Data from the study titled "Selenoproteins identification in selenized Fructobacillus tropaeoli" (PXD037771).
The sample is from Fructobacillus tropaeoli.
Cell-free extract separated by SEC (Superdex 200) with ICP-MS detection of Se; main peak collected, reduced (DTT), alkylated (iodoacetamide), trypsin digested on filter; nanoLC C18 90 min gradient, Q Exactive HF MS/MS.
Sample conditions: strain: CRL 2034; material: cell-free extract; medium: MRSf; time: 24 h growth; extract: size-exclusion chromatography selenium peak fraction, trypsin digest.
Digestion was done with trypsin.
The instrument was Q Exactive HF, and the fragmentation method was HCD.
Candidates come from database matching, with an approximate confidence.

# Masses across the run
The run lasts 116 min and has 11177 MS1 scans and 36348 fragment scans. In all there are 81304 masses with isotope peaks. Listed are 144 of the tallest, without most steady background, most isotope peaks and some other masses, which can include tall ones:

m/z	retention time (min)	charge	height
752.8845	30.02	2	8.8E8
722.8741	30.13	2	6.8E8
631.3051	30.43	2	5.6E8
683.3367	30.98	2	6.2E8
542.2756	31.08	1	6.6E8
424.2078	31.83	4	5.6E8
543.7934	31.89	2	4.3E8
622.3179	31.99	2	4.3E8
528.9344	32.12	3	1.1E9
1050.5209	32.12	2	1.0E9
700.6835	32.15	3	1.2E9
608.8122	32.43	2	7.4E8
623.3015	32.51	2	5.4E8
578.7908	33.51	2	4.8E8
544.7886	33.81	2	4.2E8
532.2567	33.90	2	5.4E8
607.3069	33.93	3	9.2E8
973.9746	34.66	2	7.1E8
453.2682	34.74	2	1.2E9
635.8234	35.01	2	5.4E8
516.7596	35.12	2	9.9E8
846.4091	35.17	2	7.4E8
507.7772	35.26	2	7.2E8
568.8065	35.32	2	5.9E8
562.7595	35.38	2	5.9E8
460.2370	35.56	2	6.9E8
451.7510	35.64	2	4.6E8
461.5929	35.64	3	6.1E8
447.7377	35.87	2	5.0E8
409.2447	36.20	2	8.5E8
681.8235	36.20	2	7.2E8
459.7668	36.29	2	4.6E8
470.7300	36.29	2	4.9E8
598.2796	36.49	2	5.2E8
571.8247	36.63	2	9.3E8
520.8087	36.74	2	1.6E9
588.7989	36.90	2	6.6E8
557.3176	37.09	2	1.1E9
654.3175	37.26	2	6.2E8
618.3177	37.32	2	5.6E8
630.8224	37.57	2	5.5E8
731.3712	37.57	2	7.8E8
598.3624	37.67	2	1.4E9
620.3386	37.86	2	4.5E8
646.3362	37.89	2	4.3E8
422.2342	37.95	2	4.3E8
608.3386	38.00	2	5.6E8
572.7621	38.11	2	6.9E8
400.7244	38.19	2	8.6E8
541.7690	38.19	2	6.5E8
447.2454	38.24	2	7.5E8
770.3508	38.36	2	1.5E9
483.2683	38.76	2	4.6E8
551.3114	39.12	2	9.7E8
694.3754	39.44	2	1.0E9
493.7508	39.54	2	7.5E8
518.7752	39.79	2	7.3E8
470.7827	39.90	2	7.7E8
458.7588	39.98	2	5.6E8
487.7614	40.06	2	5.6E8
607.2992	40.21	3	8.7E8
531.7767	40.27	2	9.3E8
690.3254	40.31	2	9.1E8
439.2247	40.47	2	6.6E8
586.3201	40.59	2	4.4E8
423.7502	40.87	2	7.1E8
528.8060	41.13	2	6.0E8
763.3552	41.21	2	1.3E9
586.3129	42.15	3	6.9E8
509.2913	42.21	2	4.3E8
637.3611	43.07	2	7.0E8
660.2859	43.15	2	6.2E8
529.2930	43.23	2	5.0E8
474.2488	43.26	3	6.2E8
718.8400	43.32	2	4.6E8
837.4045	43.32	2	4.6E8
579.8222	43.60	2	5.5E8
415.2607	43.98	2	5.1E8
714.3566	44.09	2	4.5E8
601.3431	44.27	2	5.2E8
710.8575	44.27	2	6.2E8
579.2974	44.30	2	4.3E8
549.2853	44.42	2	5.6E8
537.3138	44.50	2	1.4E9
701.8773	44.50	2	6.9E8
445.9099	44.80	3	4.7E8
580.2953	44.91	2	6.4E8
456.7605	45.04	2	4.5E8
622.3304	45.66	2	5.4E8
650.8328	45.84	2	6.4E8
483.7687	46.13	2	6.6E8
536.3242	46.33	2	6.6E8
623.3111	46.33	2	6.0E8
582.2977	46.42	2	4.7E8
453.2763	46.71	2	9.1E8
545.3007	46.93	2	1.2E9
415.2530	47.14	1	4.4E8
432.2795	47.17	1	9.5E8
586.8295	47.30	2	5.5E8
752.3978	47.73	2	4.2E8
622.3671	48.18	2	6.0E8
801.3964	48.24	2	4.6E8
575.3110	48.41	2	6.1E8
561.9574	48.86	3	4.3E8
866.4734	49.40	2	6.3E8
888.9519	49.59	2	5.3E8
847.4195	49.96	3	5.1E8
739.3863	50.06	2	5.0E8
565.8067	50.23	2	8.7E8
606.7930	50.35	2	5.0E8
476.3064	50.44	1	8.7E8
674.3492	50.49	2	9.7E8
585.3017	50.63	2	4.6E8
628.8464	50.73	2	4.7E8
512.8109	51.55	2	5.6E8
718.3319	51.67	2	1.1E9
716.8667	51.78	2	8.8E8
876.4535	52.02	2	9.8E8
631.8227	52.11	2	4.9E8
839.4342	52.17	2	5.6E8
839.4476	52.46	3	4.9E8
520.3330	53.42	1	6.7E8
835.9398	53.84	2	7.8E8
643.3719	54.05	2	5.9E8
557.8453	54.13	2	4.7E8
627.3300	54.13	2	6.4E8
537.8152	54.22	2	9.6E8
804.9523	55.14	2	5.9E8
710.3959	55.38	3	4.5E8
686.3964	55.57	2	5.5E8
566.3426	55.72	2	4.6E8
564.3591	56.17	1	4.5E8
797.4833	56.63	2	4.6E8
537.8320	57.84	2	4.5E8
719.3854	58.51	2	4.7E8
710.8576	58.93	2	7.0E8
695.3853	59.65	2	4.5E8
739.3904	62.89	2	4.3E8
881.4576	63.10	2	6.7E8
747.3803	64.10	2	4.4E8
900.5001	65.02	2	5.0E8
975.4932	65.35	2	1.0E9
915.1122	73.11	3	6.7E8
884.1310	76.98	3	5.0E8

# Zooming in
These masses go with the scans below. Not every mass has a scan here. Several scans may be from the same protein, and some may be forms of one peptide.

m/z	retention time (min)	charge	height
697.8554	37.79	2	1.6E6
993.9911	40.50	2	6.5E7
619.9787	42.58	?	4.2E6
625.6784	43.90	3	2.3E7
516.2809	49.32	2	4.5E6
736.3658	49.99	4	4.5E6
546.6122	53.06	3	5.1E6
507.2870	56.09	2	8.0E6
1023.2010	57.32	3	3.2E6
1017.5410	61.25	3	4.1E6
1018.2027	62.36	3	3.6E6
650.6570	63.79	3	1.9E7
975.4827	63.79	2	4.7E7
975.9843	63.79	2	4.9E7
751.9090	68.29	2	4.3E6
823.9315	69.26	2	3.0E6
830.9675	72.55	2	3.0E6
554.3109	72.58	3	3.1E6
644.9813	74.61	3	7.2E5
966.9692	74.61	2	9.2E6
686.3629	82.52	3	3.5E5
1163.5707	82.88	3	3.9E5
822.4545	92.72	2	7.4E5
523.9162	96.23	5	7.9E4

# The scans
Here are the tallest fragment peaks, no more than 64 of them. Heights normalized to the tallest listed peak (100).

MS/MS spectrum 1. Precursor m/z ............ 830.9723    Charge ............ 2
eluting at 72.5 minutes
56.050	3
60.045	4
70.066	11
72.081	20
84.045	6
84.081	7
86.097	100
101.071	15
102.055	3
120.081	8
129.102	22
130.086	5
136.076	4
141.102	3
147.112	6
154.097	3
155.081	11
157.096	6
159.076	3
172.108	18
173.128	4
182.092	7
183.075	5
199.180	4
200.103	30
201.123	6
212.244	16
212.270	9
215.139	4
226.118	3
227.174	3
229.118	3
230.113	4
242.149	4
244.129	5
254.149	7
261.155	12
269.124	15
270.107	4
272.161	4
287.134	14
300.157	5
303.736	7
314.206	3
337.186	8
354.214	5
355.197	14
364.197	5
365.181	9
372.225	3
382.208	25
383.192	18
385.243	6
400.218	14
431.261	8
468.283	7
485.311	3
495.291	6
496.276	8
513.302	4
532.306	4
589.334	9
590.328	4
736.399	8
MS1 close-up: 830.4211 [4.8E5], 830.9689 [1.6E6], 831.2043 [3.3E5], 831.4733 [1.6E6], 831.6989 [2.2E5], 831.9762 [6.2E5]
Peak labels: 60.045 is immonium S, 84.045 is immonium Q-NH3, 84.081 is immonium K-NH3, 86.097 is immonium L/I, 101.071 is a1, 120.081 is immonium F, 129.102 is y1-H2O, 130.086 is y1-NH3, 147.112 is y1, 159.076 is AS internal, 172.108 is a2, 173.128 is SL-CO internal, 182.092 is b2-H2O, 183.075 is b2-NH3, 199.180 is LI-CO internal, 200.103 is b2, 201.123 is SL internal, 227.174 is LI internal, 229.118 is ID internal, 244.129 is y2-NH3, 254.149 is ASL-H2O internal, 261.155 is y2, 269.124 is b3-H2O, 270.107 is b3-NH3, 272.161 is ASL internal, 287.134 is b3, 300.157 is IDA internal, 314.206 is SLI internal, 372.225 is a4, 382.208 is b4-H2O, 383.192 is b4-NH3, 385.243 is ASLI internal, 400.218 is b4, 431.261 is y4, 485.311 is a5, 495.291 is b5-H2O, 496.276 is b5-NH3, 513.302 is b5, 532.306 is y5, 589.334 is y6, 736.399 is y7
Peptide matches:
  QASLIIDAIFGTGLNK, fairly confident

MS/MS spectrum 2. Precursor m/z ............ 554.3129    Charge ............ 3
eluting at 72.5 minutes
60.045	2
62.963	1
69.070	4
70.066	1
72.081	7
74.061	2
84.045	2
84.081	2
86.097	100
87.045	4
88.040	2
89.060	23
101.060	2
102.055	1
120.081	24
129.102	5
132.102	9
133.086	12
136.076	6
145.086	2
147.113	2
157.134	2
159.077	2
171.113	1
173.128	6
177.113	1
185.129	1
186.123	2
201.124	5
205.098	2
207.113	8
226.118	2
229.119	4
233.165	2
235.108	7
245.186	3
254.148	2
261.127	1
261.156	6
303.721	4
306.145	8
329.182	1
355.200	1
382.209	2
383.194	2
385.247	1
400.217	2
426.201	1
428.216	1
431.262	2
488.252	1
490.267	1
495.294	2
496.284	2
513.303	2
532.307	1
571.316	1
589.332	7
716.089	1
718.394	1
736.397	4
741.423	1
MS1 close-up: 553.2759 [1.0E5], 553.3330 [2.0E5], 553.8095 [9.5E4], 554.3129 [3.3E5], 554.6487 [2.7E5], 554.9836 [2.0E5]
The same neutral mass as scan 1, at another charge and at about the same time. Shared peaks include scan 1's b4, b5, y1, y2, y4, y5, y6 and y7.
Peak labels: 60.045 is immonium S, 74.061 is y1++, 84.045 is immonium Q-NH3, 84.081 is immonium K-NH3, 86.097 is immonium L/I, 88.040 is immonium D, 120.081 is immonium F, 129.102 is y1-H2O, 147.113 is y1, 157.134 is AI-CO internal, 159.077 is AS internal, 171.113 is GL internal, 173.128 is SL-CO internal, 185.129 is AI internal, 201.124 is SL internal, 205.098 is FG internal, 229.119 is ID internal, 261.156 is y2, 306.145 is FGT internal, 329.182 is GTGL internal, 382.209 is b4-H2O, 383.194 is b4-NH3, 385.247 is ASLI internal, 400.217 is b4, 431.262 is y4, 495.294 is b5-H2O, 496.284 is b5-NH3, 513.303 is b5, 532.307 is y5, 571.316 is y6-H2O, 589.332 is y6, 718.394 is y7-H2O, 736.397 is y7, 741.423 is b7
Peptide matches:
  QASLIIDAIFGTGLNK, confident

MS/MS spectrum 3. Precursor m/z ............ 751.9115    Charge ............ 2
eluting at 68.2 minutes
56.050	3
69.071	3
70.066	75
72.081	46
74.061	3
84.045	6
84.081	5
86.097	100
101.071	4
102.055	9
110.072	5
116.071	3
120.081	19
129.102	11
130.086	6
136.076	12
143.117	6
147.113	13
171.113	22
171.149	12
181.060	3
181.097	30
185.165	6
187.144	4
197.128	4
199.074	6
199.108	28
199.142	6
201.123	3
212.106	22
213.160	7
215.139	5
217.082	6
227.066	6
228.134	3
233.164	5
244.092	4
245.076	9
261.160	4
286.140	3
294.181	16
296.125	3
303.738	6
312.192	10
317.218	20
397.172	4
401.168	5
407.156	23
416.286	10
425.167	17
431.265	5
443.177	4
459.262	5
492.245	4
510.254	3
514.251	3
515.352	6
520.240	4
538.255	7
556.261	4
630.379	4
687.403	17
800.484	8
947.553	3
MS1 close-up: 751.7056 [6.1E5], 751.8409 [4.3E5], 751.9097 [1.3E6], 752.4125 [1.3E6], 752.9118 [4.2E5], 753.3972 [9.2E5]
Peak labels: 70.066 is immonium P, 72.081 is immonium V, 74.061 is immonium T, 84.045 is immonium E-H2O, 84.081 is immonium K-NH3, 86.097 is immonium L/I, 102.055 is a1, 120.081 is immonium F, 129.102 is y1-H2O, 130.086 is y1-NH3, 143.117 is LG-CO internal, 147.113 is y1, 171.113 is LG internal, 171.149 is VV-CO internal, 181.097 is PT-H2O internal, 187.144 is TL-CO internal, 197.128 is TL-H2O internal, 199.108 is PT internal, 199.142 is VV internal, 215.139 is TL internal, 217.082 is a2, 227.066 is b2-H2O, 233.164 is LF-CO internal, 245.076 is b2, 261.160 is LF internal, 286.140 is LGD internal, 294.181 is PTL-H2O internal, 312.192 is PTL internal, 317.218 is y3, 416.286 is y4, 425.167 is b4-H2O, 431.265 is LFLG internal, 443.177 is b4, 459.262 is PTLF internal, 515.352 is y5, 538.255 is b5-H2O, 556.261 is b5, 630.379 is y6, 687.403 is y7, 800.484 is y8, 947.553 is y9
Peptide matches:
  EDPTLFLGDVVGLK, confident

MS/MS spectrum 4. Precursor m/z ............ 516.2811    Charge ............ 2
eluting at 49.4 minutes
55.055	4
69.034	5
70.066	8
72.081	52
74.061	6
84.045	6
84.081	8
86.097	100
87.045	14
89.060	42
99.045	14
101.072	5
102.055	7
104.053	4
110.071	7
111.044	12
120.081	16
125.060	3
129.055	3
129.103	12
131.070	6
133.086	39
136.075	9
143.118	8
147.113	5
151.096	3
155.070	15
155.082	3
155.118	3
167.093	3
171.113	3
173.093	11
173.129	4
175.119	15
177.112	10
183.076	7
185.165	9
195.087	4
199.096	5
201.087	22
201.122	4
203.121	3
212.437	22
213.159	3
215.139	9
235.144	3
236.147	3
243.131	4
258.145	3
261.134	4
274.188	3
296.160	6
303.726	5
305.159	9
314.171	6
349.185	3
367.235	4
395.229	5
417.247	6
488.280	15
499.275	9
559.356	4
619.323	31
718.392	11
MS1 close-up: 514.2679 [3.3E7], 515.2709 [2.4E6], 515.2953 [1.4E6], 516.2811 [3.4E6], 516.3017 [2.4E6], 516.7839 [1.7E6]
Peak labels: 72.081 is immonium V, 84.045 is immonium E-H2O, 86.097 is immonium L/I, 102.055 is a1, 104.053 is immonium M, 173.093 is a2, 175.119 is y1, 183.076 is b2-H2O, 185.165 is LV-CO internal, 201.087 is b2, 213.159 is LV internal, 296.160 is b3-H2O, 314.171 is b3, 395.229 is b4-H2O, 417.247 is y3, 488.280 is y4, 619.323 is y5, 718.392 is y6
Peptide matches:
  EALVMALER, confident

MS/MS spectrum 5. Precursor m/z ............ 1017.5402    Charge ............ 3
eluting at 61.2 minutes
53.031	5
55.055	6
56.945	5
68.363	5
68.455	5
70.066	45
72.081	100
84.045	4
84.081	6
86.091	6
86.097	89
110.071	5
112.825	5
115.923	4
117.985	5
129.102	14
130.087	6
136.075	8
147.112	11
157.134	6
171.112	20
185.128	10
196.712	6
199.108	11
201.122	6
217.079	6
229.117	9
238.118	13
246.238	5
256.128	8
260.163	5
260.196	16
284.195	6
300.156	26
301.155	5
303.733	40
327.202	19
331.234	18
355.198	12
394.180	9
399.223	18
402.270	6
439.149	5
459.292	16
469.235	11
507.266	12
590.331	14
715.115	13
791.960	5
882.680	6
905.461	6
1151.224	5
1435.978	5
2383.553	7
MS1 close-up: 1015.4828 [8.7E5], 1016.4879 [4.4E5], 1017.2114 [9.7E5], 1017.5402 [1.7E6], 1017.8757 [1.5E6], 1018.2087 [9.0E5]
Peak labels: 70.066 is immonium P, 72.081 is immonium V, 84.045 is immonium E-H2O, 84.081 is immonium K-NH3, 86.097 is immonium L/I, 110.071 is immonium H, 129.102 is y1-H2O, 130.087 is y1-NH3, 147.112 is y1, 157.134 is AL-CO internal, 171.112 is VA internal, 185.128 is AL internal, 199.108 is PT internal, 201.122 is TV internal, 229.117 is LD internal, 238.118 is PTG-H2O internal, 256.128 is PTG internal, 260.196 is y2, 284.195 is VAL internal, 300.156 is ALD internal, 331.234 is y3, 355.198 is PTGV internal, 394.180 is b4, 399.223 is VALD internal, 402.270 is y4, 459.292 is y5, 507.266 is b5, 590.331 is y6
Peptide matches:
  AANHIESTVVALDLPTGVNGTTGQIMGAALK selected as M+1, fairly confident

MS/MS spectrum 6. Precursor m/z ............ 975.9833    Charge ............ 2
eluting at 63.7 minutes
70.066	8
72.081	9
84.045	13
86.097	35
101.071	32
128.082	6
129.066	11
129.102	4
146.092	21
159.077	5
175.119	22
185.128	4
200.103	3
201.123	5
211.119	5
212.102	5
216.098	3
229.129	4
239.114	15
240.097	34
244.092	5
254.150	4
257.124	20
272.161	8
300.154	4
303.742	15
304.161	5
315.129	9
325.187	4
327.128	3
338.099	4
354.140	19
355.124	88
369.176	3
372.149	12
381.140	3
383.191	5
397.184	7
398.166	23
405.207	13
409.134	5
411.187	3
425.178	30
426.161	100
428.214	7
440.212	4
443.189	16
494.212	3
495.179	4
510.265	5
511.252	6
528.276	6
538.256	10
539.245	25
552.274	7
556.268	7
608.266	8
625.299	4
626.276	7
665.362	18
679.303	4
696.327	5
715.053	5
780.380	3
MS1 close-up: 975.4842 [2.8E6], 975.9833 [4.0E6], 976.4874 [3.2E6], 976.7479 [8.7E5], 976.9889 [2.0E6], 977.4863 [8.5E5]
Peak labels: 84.045 is immonium E-H2O, 86.097 is immonium L/I, 101.071 is a1, 129.066 is GA internal, 159.077 is SA internal, 175.119 is y1, 185.128 is AL internal, 200.103 is GAA internal, 201.123 is LS internal, 216.098 is QD-CO internal, 229.129 is a2, 239.114 is b2-H2O, 240.097 is b2-NH3, 244.092 is QD internal, 254.150 is ALS-H2O internal, 257.124 is b2, 272.161 is ALS internal, 300.154 is DAL internal, 304.161 is y2, 315.129 is QDA internal, 354.140 is b3-H2O, 355.124 is b3-NH3, 372.149 is b3, 405.207 is y3, 425.178 is b4-H2O, 426.161 is b4-NH3, 428.214 is QDAL internal, 443.189 is b4, 528.276 is a5, 538.256 is b5-H2O, 539.245 is b5-NH3, 552.274 is y4, 556.268 is b5, 625.299 is b6-H2O, 626.276 is b6-NH3, 665.362 is y5, 696.327 is b7-H2O, 780.380 is y6
Peptide matches:
  QQDALSALSGGAADLFTER selected as M+1, confident

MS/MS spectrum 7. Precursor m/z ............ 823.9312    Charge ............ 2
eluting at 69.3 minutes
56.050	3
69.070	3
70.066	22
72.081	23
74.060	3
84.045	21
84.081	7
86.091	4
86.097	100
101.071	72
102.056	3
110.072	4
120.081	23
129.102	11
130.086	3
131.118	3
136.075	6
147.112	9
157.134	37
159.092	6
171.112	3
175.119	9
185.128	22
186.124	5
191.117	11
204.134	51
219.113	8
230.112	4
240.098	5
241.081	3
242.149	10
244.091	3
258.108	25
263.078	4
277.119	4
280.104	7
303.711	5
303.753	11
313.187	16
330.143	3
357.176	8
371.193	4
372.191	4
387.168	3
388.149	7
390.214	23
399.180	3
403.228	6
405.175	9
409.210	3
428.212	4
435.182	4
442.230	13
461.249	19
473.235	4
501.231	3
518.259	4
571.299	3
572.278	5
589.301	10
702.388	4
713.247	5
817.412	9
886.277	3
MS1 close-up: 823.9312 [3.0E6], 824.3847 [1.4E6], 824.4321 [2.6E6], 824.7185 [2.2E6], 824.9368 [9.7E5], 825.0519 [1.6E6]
Peak labels: 84.045 is immonium E-H2O, 84.081 is immonium K-NH3, 86.097 is immonium L/I, 101.071 is immonium Q, 102.056 is immonium E, 120.081 is immonium F, 129.102 is y1-H2O, 130.086 is y1-NH3, 147.112 is y1, 157.134 is a2, 159.092 is immonium W, 185.128 is b2, 186.124 is y2-H2O, 204.134 is y2, 230.112 is QE-CO internal, 240.098 is QE-H2O internal, 242.149 is LQ internal, 244.091 is QD internal, 258.108 is QE internal, 277.119 is EF internal, 313.187 is b3, 357.176 is LQD internal, 371.193 is LQE internal, 387.168 is QEF-H2O internal, 390.214 is y3, 405.175 is QEF internal, 409.210 is y7++, 428.212 is DIQA internal, 442.230 is b4, 461.249 is y4, 473.235 is y8++, 518.259 is LQEF internal, 572.278 is b5-NH3, 589.301 is b5, 702.388 is b6, 817.412 is y7
Peptide matches:
  ALQEFLQDIQAWGK, confident

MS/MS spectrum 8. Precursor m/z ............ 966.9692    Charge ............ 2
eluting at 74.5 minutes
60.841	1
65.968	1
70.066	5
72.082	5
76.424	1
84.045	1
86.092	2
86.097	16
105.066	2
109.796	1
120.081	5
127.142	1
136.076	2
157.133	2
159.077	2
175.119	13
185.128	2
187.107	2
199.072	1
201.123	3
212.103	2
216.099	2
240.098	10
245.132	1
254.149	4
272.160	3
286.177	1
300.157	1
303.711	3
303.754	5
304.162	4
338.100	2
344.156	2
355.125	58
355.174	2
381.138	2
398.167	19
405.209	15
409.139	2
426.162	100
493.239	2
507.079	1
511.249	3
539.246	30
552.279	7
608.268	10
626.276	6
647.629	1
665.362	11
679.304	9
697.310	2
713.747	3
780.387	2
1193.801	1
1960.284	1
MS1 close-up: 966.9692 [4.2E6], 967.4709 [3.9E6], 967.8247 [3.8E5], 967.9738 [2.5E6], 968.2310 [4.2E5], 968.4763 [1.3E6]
Peak labels: 84.045 is a1, 86.097 is immonium L/I, 120.081 is immonium F, 157.133 is AL-CO internal, 159.077 is SA internal, 175.119 is y1, 185.128 is AL internal, 201.123 is LS internal, 212.103 is a2, 240.098 is b2, 254.149 is ALS-H2O internal, 272.160 is ALS internal, 300.157 is DAL internal, 304.162 is y2, 338.100 is b3-NH3, 355.125 is b3, 398.167 is a4, 405.209 is y3, 409.139 is b4-NH3, 426.162 is b4, 511.249 is a5, 539.246 is b5, 552.279 is y4, 608.268 is b6-H2O, 626.276 is b6, 665.362 is y5, 679.304 is b7-H2O, 697.310 is b7, 780.387 is y6
Peptide matches:
  [Gln->pyro-Glu]-QQDALSALSGGAADLFTER, confident

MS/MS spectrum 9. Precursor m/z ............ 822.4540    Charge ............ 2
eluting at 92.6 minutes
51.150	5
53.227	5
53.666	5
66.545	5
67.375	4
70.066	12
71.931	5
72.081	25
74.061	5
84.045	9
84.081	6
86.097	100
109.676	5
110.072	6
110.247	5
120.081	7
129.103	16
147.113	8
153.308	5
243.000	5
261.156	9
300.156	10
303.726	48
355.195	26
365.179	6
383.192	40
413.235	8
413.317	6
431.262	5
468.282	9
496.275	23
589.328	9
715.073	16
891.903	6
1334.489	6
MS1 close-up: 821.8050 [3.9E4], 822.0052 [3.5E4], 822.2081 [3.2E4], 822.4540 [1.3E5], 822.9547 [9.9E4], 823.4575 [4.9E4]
Relative to scan 2, the neutral mass is about 17.02 Da lighter. Shared peaks include scan 2's y1, y2, y4 and y6. Shifted by that mass: scan 2's b4 to 383.192, b5 to 496.275.
Peak labels: 74.061 is immonium T, 84.045 is a1, 84.081 is immonium K-NH3, 86.097 is immonium L/I, 120.081 is immonium F, 129.103 is y1-H2O, 147.113 is y1, 261.156 is y2, 300.156 is IDA internal, 355.195 is a4, 365.179 is b4-H2O, 383.192 is b4, 431.262 is y4, 468.282 is a5, 496.275 is b5, 589.328 is y6
Peptide matches:
  [Gln->pyro-Glu]-QASLIIDAIFGTGLNK, fairly confident

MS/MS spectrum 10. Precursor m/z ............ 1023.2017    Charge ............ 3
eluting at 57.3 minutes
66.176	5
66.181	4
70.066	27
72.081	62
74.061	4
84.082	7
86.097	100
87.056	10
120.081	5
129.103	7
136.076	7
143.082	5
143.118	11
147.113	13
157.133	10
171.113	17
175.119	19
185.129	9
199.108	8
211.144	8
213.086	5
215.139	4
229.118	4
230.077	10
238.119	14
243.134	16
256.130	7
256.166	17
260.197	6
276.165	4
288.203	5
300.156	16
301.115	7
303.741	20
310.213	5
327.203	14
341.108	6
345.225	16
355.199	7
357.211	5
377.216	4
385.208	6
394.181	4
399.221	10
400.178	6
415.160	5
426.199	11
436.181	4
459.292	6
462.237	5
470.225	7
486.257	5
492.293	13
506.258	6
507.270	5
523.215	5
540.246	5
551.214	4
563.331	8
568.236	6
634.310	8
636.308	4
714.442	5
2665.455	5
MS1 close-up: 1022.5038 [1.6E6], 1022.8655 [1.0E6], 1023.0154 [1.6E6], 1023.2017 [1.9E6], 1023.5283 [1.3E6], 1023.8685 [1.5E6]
Peak labels: 70.066 is immonium P, 72.081 is immonium V, 74.061 is y1++, 84.082 is immonium K-NH3, 86.097 is immonium L/I, 87.056 is immonium N, 129.103 is y1-H2O, 143.082 is b2, 147.113 is y1, 238.119 is PTG-H2O internal, 256.130 is PTG internal, 256.166 is AAL internal, 260.197 is y2, 300.156 is ALD internal, 355.199 is PTGV internal, 394.181 is b4, 399.221 is VALD internal, 459.292 is y5, 462.237 is b9++, 470.225 is PTGVN[Deamidated] internal, 507.270 is b5, 636.308 is b6
Peptide matches:
  AANHIESTVVALDLPTGVN[Deamidated]GTTGQIM[Oxidation]GAALK selected as M+1, tentative
  AANHIESTVVALDLPTGVNGTTGQIM[Oxidation]GAALK selected as M+2, doubtful

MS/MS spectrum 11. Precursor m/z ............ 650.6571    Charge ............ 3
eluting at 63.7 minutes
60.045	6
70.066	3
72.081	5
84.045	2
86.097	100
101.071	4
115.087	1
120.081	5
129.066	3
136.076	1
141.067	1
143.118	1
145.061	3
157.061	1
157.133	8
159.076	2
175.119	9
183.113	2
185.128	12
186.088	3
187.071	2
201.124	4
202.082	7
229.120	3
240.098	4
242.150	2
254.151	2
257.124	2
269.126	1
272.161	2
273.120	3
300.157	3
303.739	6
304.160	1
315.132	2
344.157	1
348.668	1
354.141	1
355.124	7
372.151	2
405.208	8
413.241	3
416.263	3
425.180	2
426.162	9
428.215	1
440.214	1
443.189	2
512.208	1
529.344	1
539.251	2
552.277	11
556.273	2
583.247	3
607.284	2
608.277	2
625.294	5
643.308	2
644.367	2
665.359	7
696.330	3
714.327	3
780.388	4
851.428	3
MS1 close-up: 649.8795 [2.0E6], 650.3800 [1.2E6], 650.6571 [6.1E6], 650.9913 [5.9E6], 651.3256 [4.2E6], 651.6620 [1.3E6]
Relative to scan 8, this peptide measures about 17.03 Da heavier. Recurring here: scan 8's y1, y2, y3, y4, y5 and y6. Shifted by that mass: that scan's b2 to 257.124, b3 to 372.151, b4 to 443.189, b5 to 556.273, b6 to 643.308.
Peak labels: 60.045 is immonium S, 84.045 is immonium E-H2O, 86.097 is immonium L/I, 101.071 is a1, 120.081 is immonium F, 129.066 is GA internal, 141.067 is SA-H2O internal, 145.061 is SG internal, 157.133 is AL-CO internal, 159.076 is SA internal, 175.119 is y1, 183.113 is LS-H2O internal, 185.128 is AL internal, 186.088 is GGA internal, 187.071 is DA internal, 201.124 is LS internal, 202.082 is SGG internal, 229.120 is DL internal, 240.098 is b2-NH3, 254.151 is ALS-H2O internal, 257.124 is b2, 272.161 is ALS internal, 273.120 is SGGA internal, 300.157 is DAL internal, 304.160 is y2, 315.132 is QDA internal, 344.157 is a3, 354.141 is b3-H2O, 355.124 is b3-NH3, 372.151 is b3, 405.208 is y3, 425.180 is b4-H2O, 426.162 is b4-NH3, 428.215 is QDAL internal, 443.189 is b4, 539.251 is b5-NH3, 552.277 is y4, 556.273 is b5, 625.294 is b6-H2O, 643.308 is b6, 665.359 is y5, 696.330 is b7-H2O, 780.388 is y6, 851.428 is y7
Peptide matches:
  QQDALSALSGGAADLFTER, confident

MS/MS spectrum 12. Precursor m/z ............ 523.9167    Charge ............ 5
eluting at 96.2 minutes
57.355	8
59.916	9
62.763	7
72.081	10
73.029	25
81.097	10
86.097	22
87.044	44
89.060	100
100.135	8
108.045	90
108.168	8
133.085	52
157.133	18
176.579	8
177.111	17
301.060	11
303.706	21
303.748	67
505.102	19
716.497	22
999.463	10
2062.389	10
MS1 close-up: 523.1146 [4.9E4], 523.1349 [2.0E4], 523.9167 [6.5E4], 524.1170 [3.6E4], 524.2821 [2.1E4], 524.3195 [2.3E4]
Peak labels: none made
Peptide matches: no reliable match

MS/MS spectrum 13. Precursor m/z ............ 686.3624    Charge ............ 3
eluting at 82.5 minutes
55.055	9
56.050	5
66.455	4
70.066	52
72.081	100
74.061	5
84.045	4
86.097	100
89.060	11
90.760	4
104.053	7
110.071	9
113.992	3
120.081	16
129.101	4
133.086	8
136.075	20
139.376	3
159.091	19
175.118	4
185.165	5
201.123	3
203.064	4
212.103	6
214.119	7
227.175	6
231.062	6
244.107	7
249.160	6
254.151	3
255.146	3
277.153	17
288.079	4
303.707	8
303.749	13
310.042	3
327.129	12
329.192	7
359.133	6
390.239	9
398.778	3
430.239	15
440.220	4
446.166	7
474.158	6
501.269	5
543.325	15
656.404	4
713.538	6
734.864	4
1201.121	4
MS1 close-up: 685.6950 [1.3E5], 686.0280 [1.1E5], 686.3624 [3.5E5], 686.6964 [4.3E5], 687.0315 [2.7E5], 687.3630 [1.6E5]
Peak labels: 70.066 is immonium P, 72.081 is immonium V, 74.061 is immonium T, 86.097 is immonium L/I, 136.075 is immonium Y, 159.091 is immonium W, 175.118 is y1, 203.064 is a2, 212.103 is PN internal, 227.175 is LI internal, 231.062 is b2, 244.107 is GW internal, 249.160 is IY-CO internal, 255.146 is y2-NH3, 277.153 is IY internal, 288.079 is b3, 327.129 is PND internal, 329.192 is y3, 359.133 is DGW internal, 390.239 is IYL internal, 430.239 is y4, 446.166 is a4, 474.158 is b4, 543.325 is y5, 656.404 is y6
Peptide matches:
  N[Deamidated]DGWIYLIVPNDLLTGPR, leaning

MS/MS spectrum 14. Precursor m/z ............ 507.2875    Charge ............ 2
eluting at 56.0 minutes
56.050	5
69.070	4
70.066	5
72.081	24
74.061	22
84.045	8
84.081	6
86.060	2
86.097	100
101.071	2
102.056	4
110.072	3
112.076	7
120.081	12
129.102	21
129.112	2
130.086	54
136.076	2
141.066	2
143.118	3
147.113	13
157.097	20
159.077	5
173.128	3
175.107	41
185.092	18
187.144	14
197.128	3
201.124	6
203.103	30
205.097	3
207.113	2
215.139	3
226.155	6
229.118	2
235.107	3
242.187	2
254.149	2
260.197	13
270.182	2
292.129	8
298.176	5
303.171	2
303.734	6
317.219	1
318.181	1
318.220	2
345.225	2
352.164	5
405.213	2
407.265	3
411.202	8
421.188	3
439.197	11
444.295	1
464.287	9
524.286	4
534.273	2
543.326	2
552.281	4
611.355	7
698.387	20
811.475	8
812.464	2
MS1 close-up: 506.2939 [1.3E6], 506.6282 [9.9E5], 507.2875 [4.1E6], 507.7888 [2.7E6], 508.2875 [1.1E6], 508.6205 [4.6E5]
Peak labels: 74.061 is a1, 84.081 is immonium K-NH3, 86.097 is immonium L/I, 120.081 is immonium F, 129.102 is y1-H2O, 130.086 is y1-NH3, 147.113 is y1, 173.128 is IS-CO internal, 175.107 is a2, 185.092 is b2-H2O, 187.144 is TI-CO internal, 197.128 is TI-H2O internal, 201.124 is IS internal, 203.103 is b2, 205.097 is FG internal, 207.113 is SF-CO internal, 215.139 is TI internal, 235.107 is SF internal, 242.187 is y2-H2O, 260.197 is y2, 292.129 is SFG internal, 298.176 is b3-H2O, 318.181 is GFI internal, 352.164 is FGF internal, 405.213 is ISFG internal, 407.265 is y3, 439.197 is SFGF internal, 464.287 is y4, 611.355 is y5, 698.387 is y6, 811.475 is y7
Peptide matches:
  TTISFGFIK, confident

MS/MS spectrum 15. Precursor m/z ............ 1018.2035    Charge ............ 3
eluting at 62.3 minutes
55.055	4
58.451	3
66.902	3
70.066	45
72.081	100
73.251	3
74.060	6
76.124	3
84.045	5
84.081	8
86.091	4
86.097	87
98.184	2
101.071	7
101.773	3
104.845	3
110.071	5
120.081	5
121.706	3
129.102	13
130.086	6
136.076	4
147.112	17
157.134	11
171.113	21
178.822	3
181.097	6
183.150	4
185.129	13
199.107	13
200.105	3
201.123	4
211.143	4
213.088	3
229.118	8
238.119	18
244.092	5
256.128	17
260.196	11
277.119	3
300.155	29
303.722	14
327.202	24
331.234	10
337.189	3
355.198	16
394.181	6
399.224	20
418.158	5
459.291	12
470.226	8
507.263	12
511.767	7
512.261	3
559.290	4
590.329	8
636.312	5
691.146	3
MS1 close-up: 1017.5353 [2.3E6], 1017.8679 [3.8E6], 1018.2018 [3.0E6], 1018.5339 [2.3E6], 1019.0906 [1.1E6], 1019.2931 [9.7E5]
Peak labels: 70.066 is immonium P, 72.081 is immonium V, 74.060 is y1++, 84.045 is immonium E-H2O, 84.081 is immonium K-NH3, 86.097 is immonium L/I, 101.071 is immonium Q, 110.071 is immonium H, 129.102 is y1-H2O, 130.086 is y1-NH3, 147.112 is y1, 157.134 is AL-CO internal, 171.113 is VA internal, 181.097 is PT-H2O internal, 183.150 is LP-CO internal, 185.129 is AL internal, 199.107 is PT internal, 200.105 is GAA internal, 201.123 is TV internal, 211.143 is LP internal, 229.118 is LD internal, 238.119 is PTG-H2O internal, 256.128 is PTG internal, 260.196 is y2, 300.155 is ALD internal, 331.234 is y3, 355.198 is PTGV internal, 394.181 is b4, 399.224 is VALD internal, 459.291 is y5, 470.226 is PTGVN[Deamidated] internal, 507.263 is b5, 511.767 is b10++, 590.329 is y6, 636.312 is b6
Peptide matches:
  AANHIESTVVALDLPTGVN[Deamidated]GTTGQIMGAALK selected as M+2, tentative

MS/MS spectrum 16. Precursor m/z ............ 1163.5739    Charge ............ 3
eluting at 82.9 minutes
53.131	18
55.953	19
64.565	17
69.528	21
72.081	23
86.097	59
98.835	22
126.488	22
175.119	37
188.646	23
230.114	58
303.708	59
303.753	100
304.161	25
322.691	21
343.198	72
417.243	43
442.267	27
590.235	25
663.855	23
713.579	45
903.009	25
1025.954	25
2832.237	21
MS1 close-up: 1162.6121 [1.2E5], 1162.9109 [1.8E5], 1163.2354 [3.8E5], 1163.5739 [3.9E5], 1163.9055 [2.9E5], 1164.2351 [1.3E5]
Peak labels: 72.081 is immonium V, 86.097 is immonium L/I, 175.119 is y1, 230.114 is b2, 304.161 is y2, 343.198 is b3, 417.243 is y3, 442.267 is b4
Peptide matches:
  TQLVTTEEMQELDQYTMTTIGLSEDVLIER selected as M+2, tentative

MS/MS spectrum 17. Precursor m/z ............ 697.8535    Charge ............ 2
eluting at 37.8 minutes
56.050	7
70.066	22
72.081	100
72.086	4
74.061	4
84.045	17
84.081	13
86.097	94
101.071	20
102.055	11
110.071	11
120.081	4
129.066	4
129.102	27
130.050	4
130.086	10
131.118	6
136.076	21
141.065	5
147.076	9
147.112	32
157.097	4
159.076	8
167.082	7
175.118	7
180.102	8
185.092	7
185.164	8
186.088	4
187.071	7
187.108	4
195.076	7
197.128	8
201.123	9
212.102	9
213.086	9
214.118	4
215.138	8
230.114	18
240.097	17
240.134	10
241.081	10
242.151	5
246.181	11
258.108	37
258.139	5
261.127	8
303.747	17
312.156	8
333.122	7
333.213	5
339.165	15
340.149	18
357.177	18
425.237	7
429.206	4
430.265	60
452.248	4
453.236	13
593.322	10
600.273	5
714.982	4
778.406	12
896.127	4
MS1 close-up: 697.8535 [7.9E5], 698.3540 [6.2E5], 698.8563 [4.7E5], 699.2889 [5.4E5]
Peak labels: 70.066 is immonium P, 72.081 is immonium V, 84.045 is immonium E-H2O, 84.081 is immonium K-NH3, 86.097 is immonium L/I, 101.071 is a1, 102.055 is immonium E, 129.102 is y1-H2O, 130.086 is y1-NH3, 136.076 is immonium Y, 147.112 is y1, 157.097 is PS-CO internal, 167.082 is PS-H2O internal, 185.092 is PS internal, 186.088 is GQ internal, 187.108 is SV internal, 230.114 is a2, 240.097 is b2-H2O, 241.081 is b2-NH3, 246.181 is y2, 258.108 is b2, 261.127 is LM[Oxidation] internal, 333.122 is M[Oxidation]GQ internal, 333.213 is y3, 339.165 is b3-H2O, 340.149 is b3-NH3, 357.177 is b3, 430.265 is y4, 452.248 is b4-H2O, 453.236 is b4-NH3, 593.322 is y5, 600.273 is b5-NH3, 778.406 is y7
Peptide matches:
  QEVLM[Oxidation]GQYPSVK, confident

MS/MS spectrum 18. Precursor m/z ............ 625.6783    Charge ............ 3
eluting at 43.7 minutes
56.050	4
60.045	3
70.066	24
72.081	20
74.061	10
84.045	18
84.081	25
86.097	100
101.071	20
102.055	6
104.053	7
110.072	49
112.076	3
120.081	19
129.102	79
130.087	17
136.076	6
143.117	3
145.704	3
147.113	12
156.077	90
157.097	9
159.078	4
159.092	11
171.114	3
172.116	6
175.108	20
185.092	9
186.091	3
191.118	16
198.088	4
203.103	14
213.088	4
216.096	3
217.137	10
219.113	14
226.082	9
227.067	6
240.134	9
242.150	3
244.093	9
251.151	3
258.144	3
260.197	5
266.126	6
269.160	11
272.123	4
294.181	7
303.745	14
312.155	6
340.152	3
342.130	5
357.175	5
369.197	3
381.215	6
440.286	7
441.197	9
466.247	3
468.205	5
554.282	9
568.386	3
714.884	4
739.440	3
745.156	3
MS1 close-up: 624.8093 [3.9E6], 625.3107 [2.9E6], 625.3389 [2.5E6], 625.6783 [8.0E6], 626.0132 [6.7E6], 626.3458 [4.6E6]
Peak labels: none made
Peptide matches: unidentified

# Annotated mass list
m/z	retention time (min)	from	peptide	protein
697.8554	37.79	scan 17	QEVLM[Oxidation]GQYPSVK	Adenine-specific DNA methylase (A0A3F3H2Q6)
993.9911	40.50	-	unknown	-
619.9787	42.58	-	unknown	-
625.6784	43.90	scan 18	unknown	-
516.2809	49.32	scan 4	EALVMALER	Adenine-specific DNA methylase (A0A3F3H2Q6)
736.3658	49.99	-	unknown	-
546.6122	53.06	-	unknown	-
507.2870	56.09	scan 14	TTISFGFIK	nnrE
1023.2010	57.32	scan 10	AANHIESTVVALDLPTGVN[Deamidated]GTTGQIM[Oxidation]GAALK selected as M+1 (uncertain)	nnrE, if the peptide is right
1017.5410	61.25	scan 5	AANHIESTVVALDLPTGVNGTTGQIMGAALK selected as M+1	nnrE
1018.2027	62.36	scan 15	AANHIESTVVALDLPTGVN[Deamidated]GTTGQIMGAALK selected as M+2 (uncertain)	nnrE, if the peptide is right
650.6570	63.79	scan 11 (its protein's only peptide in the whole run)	QQDALSALSGGAADLFTER	Protein-export membrane protein SecG (A0A3F3H4A4) (rests on one peptide)
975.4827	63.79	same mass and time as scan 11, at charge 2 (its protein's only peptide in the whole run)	QQDALSALSGGAADLFTER	Protein-export membrane protein SecG (A0A3F3H4A4) (rests on one peptide)
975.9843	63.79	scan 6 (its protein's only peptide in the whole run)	QQDALSALSGGAADLFTER selected as M+1	Protein-export membrane protein SecG (A0A3F3H4A4) (rests on one peptide)
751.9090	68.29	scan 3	EDPTLFLGDVVGLK	Adenine-specific DNA methylase (A0A3F3H2Q6)
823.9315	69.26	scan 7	ALQEFLQDIQAWGK	Adenine-specific DNA methylase (A0A3F3H2Q6)
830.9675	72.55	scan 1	QASLIIDAIFGTGLNK	nnrE
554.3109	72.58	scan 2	QASLIIDAIFGTGLNK	nnrE
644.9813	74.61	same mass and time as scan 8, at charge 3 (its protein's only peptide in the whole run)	[Gln->pyro-Glu]-QQDALSALSGGAADLFTER	Protein-export membrane protein SecG (A0A3F3H4A4) (rests on one peptide)
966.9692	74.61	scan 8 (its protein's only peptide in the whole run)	[Gln->pyro-Glu]-QQDALSALSGGAADLFTER	Protein-export membrane protein SecG (A0A3F3H4A4) (rests on one peptide)
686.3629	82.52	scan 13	N[Deamidated]DGWIYLIVPNDLLTGPR (uncertain)	Adenine-specific DNA methylase (A0A3F3H2Q6), if the peptide is right
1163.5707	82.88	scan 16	TQLVTTEEMQELDQYTMTTIGLSEDVLIER selected as M+2 (uncertain)	nnrE, if the peptide is right
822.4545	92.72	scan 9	[Gln->pyro-Glu]-QASLIIDAIFGTGLNK	nnrE
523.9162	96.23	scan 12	unknown	-

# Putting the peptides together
- Scans 1, 2, 5, 9 and 14: 3 peptides of NAD(P)H-hydrate epimerase (nnrE, A0A3F3HGE1). These scans cover residues 114-129, 141-171 and 174-182 of its 217 residues. Scans 10, 15 and 16 may belong here too.
- Scans 3, 4, 7 and 17: 4 peptides of Adenine-specific DNA methylase (FTRO_0031540, A0A3F3H2Q6). These scans cover residues 13-21, 157-170, 287-298 and 302-315 of its 317 residues. Scan 13 may belong here too.